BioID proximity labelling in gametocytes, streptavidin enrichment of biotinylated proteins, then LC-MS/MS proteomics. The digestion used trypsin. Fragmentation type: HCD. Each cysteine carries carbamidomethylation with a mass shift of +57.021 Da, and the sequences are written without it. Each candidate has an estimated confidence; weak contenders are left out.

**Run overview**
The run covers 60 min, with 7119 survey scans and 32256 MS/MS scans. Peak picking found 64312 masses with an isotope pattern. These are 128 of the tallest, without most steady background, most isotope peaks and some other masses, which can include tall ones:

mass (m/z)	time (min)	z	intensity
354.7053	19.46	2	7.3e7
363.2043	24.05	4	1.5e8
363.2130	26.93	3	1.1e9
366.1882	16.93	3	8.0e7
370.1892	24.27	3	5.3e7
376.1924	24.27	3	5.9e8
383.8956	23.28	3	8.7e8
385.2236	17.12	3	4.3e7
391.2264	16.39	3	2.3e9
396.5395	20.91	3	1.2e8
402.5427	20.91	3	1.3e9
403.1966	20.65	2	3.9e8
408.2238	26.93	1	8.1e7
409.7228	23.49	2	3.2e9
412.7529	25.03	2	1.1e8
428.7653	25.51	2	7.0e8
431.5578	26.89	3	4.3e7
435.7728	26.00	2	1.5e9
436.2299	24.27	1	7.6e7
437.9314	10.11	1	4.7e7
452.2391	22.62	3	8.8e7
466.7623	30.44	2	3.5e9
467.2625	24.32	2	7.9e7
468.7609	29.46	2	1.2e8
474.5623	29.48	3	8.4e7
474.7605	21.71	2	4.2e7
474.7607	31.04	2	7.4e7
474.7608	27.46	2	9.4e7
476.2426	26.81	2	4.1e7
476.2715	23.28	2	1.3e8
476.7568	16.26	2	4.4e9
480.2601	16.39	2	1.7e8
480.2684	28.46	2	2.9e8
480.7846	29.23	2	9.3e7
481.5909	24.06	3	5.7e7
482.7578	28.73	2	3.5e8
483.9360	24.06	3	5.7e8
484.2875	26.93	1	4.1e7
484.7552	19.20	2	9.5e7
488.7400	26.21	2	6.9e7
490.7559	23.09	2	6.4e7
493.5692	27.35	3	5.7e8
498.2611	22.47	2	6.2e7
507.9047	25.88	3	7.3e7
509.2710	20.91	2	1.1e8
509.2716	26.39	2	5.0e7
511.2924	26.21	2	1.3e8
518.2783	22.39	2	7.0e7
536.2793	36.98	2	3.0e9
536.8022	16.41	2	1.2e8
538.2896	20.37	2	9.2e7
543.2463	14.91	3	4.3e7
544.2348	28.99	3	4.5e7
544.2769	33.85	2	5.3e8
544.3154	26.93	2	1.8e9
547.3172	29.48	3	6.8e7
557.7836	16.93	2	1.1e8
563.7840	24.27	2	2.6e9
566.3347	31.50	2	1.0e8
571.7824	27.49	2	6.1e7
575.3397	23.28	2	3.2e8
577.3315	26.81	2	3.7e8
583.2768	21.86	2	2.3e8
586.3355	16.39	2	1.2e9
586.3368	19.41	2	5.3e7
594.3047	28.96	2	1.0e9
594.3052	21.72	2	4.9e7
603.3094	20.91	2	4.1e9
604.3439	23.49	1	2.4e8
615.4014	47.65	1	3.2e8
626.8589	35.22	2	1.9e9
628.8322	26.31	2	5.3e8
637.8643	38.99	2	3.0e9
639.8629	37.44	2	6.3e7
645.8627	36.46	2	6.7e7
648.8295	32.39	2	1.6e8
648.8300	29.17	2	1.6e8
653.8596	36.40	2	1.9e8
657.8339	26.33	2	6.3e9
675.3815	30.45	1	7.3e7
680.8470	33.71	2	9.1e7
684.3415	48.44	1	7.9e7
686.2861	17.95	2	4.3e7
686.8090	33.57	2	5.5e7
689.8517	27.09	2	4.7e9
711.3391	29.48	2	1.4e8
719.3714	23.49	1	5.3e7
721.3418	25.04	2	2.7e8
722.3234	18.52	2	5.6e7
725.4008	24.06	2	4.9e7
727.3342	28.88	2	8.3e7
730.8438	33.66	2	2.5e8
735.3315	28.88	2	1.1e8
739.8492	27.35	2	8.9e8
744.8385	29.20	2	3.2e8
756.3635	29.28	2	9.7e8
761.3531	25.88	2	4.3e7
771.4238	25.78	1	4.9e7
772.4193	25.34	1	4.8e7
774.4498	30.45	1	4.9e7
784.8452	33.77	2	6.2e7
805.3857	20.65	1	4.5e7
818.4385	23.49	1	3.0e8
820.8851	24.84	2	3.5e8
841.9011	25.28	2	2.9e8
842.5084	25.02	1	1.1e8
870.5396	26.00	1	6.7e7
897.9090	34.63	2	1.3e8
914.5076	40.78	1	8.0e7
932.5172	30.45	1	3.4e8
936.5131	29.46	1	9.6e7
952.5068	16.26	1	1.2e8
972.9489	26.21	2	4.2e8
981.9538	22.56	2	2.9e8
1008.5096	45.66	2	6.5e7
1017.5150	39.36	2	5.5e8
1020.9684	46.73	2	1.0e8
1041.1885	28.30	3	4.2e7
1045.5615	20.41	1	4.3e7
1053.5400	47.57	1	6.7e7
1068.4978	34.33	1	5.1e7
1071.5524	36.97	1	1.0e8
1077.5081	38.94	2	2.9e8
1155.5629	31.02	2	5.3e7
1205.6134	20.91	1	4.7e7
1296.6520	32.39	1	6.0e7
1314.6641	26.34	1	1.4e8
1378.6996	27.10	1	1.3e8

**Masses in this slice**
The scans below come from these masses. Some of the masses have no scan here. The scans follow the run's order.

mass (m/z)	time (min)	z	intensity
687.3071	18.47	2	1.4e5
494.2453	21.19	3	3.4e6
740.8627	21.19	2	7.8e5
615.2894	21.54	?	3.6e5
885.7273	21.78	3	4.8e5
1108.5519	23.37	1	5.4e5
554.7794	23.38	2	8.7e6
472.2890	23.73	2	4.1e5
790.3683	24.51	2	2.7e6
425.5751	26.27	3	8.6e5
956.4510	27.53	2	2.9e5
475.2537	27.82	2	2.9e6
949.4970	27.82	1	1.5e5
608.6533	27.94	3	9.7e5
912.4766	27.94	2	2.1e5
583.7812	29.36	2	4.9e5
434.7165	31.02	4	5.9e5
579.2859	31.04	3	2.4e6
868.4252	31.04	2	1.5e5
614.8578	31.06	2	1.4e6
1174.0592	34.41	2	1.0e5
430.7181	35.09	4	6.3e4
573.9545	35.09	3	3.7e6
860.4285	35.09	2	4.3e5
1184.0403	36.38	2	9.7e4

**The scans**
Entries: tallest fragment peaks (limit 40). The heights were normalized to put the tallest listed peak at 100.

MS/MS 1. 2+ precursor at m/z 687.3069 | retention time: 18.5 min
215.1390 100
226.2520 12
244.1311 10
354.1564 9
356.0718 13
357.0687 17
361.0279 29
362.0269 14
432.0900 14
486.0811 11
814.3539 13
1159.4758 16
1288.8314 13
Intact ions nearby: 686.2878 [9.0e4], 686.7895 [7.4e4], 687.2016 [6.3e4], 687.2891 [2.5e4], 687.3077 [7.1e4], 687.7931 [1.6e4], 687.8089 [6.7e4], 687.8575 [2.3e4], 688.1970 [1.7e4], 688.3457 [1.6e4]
Top candidate: DTEGGPKEEESPV (weak)
Explained peaks: y2 = 215.1390; b8 = 814.3539; b11 = 1159.4758

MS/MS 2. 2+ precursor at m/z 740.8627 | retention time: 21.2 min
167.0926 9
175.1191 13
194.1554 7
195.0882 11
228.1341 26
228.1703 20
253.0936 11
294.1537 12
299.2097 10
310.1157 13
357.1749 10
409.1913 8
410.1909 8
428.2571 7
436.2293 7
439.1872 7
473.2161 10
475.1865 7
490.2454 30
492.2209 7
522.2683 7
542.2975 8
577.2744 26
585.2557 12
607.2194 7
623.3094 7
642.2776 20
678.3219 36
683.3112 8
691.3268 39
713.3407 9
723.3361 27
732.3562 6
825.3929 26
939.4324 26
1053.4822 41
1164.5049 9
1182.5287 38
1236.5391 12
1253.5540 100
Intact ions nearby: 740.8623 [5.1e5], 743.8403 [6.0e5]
Top candidate: VKAENNFTSPMSR (very strong)
Explained peaks: y1 = 175.1191; y4 = 490.2454; y5 = 577.2744; y6 = 678.3219; y7 = 825.3929; y8 = 939.4324; y9 = 1053.4822; y10 = 1182.5287; y11 = 1253.5540; y12(2+) = 691.3268; b2 = 228.1703; b3 = 299.2097; b4 = 428.2571; b5 = 542.2975; y4-NH3 = 473.2161; y10-H2O = 1164.5049; y11-NH3 = 1236.5391; parent-NH3(2+) = 732.3562

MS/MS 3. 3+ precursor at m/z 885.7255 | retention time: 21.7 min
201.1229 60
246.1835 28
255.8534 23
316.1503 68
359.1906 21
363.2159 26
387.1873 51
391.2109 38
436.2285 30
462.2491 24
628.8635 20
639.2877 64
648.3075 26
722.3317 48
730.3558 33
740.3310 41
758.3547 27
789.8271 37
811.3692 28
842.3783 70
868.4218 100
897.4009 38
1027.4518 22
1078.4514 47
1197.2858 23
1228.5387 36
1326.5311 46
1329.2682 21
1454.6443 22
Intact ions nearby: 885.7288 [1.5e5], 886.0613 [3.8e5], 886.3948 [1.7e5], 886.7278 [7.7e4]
Top candidate: SIDALTENENNKNDAECSDSTTVK (strong)
Explained peaks: y2 = 246.1835; y8 = 897.4009; y12 = 1326.5311; y13 = 1454.6443; y19(2+) = 1078.4514; b2 = 201.1229; b3 = 316.1503; b4 = 387.1873; b7 = 730.3558; b13(2+) = 722.3317; a4 = 359.1906

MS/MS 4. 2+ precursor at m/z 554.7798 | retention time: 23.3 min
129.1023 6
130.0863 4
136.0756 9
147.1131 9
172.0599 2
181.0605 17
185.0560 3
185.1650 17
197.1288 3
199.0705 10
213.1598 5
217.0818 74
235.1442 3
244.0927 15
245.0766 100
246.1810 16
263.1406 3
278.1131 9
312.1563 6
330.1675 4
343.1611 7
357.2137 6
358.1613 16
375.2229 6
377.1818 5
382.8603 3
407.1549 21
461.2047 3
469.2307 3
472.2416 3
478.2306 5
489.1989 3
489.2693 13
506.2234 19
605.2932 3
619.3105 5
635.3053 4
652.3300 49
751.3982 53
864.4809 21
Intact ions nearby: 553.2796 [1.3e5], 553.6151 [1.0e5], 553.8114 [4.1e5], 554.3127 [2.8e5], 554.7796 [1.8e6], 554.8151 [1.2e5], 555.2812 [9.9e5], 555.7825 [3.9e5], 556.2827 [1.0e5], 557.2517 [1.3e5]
Top candidate: DEIVYNEVK (very strong)
Explained peaks: y1 = 147.1131; y2 = 246.1810; y3 = 375.2229; y4 = 489.2693; y5 = 652.3300; y6 = 751.3982; y7 = 864.4809; b2 = 245.0766; b3 = 358.1613; y1-H2O = 129.1023; y1-NH3 = 130.0863; y3-H2O = 357.2137; y4-NH3 = 472.2416; y5-NH3 = 635.3053; a2 = 217.0818; a3 = 330.1675; IV-CO internal = 185.1650; IV internal = 213.1598; VY-CO internal = 235.1442; NE internal = 244.0927; VY internal = 263.1406; YN internal = 278.1131; NEV internal = 343.1611; VYN internal = 377.1818; YNE internal = 407.1549; VYNE internal = 506.2234; immonium Y = 136.0756

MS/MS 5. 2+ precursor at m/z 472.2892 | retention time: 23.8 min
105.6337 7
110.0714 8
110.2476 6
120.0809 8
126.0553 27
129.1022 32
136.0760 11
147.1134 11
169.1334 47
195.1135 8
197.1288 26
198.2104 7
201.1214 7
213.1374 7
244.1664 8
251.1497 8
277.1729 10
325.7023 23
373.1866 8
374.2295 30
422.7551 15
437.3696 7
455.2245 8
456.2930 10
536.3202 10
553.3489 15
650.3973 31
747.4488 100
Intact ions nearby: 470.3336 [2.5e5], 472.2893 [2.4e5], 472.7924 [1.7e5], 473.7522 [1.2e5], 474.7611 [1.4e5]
Top candidate: VPPPPPIAR (strong)
Explained peaks: y4 = 456.2930; y5 = 553.3489; y5(2+) = 277.1729; y6 = 650.3973; y6(2+) = 325.7023; y7 = 747.4488; y7(2+) = 374.2295; y8(2+) = 422.7551; b2 = 197.1288; y5-NH3 = 536.3202; a2 = 169.1334; PP internal = 195.1135

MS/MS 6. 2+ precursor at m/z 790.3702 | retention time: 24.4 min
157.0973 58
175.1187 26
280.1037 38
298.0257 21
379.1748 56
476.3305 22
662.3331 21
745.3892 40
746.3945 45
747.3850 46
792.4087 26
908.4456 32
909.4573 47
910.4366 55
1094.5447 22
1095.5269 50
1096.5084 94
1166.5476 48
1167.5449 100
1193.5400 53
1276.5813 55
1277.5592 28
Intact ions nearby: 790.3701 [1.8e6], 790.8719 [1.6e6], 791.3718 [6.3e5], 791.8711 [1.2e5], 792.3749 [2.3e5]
Top candidate: no confident match

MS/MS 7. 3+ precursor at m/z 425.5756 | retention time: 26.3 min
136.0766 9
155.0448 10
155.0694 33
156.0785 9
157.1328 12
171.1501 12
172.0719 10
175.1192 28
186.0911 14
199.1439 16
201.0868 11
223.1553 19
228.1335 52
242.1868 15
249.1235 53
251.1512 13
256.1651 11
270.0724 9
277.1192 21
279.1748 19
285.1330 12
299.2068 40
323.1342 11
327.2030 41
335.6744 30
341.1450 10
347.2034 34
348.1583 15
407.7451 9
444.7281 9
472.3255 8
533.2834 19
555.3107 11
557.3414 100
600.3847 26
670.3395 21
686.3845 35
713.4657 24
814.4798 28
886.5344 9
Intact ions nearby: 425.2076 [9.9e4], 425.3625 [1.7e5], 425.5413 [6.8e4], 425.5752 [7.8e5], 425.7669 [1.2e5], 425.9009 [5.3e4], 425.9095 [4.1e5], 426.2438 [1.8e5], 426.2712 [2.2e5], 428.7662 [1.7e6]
Top candidate: FEALKEPLATR (very strong)
Explained peaks: y1 = 175.1192; y3 = 347.2034; y5 = 557.3414; y5(2+) = 279.1748; y6 = 686.3845; y7 = 814.4798; y7(2+) = 407.7451; b2 = 277.1192; b3 = 348.1583; a2 = 249.1235; EA internal = 201.0868; LK internal = 242.1868

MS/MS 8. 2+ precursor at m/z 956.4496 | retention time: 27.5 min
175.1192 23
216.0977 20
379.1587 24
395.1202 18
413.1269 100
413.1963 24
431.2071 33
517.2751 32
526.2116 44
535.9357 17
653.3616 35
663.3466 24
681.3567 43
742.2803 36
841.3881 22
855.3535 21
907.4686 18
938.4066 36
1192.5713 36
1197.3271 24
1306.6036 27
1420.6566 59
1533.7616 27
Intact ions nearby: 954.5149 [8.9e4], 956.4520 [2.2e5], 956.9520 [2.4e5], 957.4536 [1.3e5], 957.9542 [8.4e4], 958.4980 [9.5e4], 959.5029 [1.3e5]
Top candidate: NTYINNGNNNYLENVR (very strong)
Explained peaks: y1 = 175.1192; y4 = 517.2751; y7 = 907.4686; y10 = 1192.5713; y11 = 1306.6036; y12 = 1420.6566; y13 = 1533.7616; b2 = 216.0977; b3 = 379.1587

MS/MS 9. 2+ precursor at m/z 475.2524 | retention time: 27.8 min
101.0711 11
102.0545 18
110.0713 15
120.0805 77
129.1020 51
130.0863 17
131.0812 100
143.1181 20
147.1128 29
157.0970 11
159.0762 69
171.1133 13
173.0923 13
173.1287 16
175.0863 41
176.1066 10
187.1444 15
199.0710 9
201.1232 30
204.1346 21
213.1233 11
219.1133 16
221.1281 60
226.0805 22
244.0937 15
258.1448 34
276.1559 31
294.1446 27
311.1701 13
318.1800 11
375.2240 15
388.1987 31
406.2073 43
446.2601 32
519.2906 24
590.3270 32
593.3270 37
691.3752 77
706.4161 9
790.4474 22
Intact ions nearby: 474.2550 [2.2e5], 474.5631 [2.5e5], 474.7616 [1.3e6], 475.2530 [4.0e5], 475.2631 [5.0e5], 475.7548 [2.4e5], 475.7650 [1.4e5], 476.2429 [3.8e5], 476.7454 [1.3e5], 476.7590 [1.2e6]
Top candidate: ENIFAVEK (very strong)
Explained peaks: y1 = 147.1128; y2 = 276.1559; y3 = 375.2240; y4 = 446.2601; y5 = 593.3270; y6 = 706.4161; b2 = 244.0937; y1-H2O = 129.1020; y1-NH3 = 130.0863; y2-H2O = 258.1448; b2-H2O = 226.0805; a1 = 102.0545; FAV internal = 318.1800; immonium F = 120.0805

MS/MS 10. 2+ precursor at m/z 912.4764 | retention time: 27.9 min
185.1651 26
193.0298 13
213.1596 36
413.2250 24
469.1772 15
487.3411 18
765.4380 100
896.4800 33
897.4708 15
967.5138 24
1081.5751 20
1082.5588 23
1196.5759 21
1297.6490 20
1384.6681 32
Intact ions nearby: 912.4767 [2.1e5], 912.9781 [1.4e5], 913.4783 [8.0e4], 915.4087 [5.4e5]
Top candidate: VIINSTDNAMPGVVTHR (very strong)
Explained peaks: y3 = 413.2250; y7 = 765.4380; y8 = 896.4800; y9 = 967.5138; y10 = 1081.5751; y11 = 1196.5759; y12 = 1297.6490; y13 = 1384.6681; b2 = 213.1596; a2 = 185.1651

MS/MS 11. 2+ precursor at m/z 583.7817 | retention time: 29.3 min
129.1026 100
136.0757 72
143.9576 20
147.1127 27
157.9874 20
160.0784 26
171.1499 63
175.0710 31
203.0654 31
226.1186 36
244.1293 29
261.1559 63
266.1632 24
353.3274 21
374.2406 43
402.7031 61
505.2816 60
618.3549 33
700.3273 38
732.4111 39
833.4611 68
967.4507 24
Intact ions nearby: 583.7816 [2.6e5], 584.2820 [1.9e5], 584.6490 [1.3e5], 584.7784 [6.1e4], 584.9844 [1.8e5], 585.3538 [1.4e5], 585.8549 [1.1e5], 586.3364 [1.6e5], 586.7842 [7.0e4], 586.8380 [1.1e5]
Top candidate: DSMTNIMLNK (very strong)
Explained peaks: y1 = 147.1127; y2 = 261.1559; y3 = 374.2406; y4 = 505.2816; y5 = 618.3549; y6 = 732.4111; y7 = 833.4611; b2 = 203.0654; y1-H2O = 129.1026; y2-NH3 = 244.1293; a2 = 175.0710

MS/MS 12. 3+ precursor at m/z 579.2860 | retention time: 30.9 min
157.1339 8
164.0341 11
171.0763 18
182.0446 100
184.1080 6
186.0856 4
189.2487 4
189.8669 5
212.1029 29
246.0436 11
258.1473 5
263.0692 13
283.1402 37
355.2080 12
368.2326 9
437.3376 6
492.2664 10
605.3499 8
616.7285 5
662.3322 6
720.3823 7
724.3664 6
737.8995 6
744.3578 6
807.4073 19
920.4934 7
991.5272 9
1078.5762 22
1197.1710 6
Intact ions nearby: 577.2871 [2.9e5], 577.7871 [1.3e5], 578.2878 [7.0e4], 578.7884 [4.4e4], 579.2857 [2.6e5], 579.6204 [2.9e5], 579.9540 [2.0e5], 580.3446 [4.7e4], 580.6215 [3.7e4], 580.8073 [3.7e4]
Top candidate: DM[Oxidation]PNALSALSDLHAHK (very strong)
Explained peaks: y3 = 355.2080; y4 = 492.2664; y5 = 605.3499; y6 = 720.3823; y7 = 807.4073; y8 = 920.4934; y9 = 991.5272; b2 = 263.0692; PNA internal = 283.1402

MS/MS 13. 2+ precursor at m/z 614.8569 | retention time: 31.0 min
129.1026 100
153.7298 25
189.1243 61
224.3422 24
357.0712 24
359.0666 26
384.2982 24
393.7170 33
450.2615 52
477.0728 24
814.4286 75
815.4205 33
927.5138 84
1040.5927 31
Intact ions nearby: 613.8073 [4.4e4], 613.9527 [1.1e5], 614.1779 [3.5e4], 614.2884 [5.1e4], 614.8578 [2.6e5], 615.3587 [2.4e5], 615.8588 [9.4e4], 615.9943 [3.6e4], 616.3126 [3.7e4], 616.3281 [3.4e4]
Top candidate: IKAVGGQCILVA (strong)
Explained peaks: y2 = 189.1243; b8 = 814.4286; b9 = 927.5138; b10 = 1040.5927

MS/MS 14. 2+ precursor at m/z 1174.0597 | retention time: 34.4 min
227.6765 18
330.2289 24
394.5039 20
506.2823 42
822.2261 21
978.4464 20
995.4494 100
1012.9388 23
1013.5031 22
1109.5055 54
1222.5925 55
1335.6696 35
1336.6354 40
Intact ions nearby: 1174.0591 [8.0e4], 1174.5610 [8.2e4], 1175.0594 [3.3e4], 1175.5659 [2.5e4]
Top candidate: NINNDNNNVILNPNYDMISR (strong)
Explained peaks: y4 = 506.2823; y8 = 995.4494; y9 = 1109.5055; y10 = 1222.5925; y11 = 1335.6696; y8-NH3 = 978.4464

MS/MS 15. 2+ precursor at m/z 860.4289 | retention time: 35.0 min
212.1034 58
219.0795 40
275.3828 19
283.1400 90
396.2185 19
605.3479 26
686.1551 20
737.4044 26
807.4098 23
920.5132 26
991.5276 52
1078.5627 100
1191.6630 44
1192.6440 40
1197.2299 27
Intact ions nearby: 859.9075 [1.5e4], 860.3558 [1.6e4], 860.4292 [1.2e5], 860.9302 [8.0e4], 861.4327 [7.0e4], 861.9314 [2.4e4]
Relative to scan 12, the neutral mass is about 15.99 Da lighter. The peaks in common include that scan's y5, y7, y8 and y9.
Top candidate: DMPNALSALSDLHAHK (strong)
Explained peaks: y5 = 605.3479; y7 = 807.4098; y8 = 920.5132; y9 = 991.5276; y10 = 1078.5627; y11 = 1191.6630; y14(2+) = 737.4044; a2 = 219.0795; PN internal = 212.1034; PNA internal = 283.1400

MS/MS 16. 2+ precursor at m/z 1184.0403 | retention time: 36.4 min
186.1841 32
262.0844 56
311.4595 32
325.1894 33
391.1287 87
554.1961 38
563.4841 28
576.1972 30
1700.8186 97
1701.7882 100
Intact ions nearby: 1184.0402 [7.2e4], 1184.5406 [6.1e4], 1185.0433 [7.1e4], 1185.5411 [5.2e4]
Top candidate: TCEYLPNLLTSEEVNDNNNK (weak)
Explained peaks: y15 = 1700.8186; b2 = 262.0844; b3 = 391.1287; b4 = 554.1961; LPN internal = 325.1894

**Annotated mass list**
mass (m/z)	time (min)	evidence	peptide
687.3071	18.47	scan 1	DTEGGPKEEESPV (uncertain)
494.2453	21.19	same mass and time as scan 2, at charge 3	VKAENNFTSPMSR
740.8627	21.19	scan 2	VKAENNFTSPMSR
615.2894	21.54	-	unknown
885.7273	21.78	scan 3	SIDALTENENNKNDAECSDSTTVK
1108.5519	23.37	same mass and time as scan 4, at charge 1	DEIVYNEVK
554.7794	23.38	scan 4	DEIVYNEVK
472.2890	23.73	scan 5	VPPPPPIAR
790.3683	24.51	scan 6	unknown
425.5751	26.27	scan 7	FEALKEPLATR
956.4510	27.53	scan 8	NTYINNGNNNYLENVR
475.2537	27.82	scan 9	ENIFAVEK
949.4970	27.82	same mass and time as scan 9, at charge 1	ENIFAVEK
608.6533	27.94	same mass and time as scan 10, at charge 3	VIINSTDNAMPGVVTHR
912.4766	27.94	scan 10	VIINSTDNAMPGVVTHR
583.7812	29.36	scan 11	DSMTNIMLNK
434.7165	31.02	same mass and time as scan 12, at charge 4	DM[Oxidation]PNALSALSDLHAHK
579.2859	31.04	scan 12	DM[Oxidation]PNALSALSDLHAHK
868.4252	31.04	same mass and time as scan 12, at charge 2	DM[Oxidation]PNALSALSDLHAHK
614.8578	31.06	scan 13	IKAVGGQCILVA
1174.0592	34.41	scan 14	NINNDNNNVILNPNYDMISR
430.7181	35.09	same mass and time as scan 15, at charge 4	DMPNALSALSDLHAHK
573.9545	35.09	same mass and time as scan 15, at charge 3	DMPNALSALSDLHAHK
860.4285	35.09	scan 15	DMPNALSALSDLHAHK
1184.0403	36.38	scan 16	TCEYLPNLLTSEEVNDNNNK (uncertain)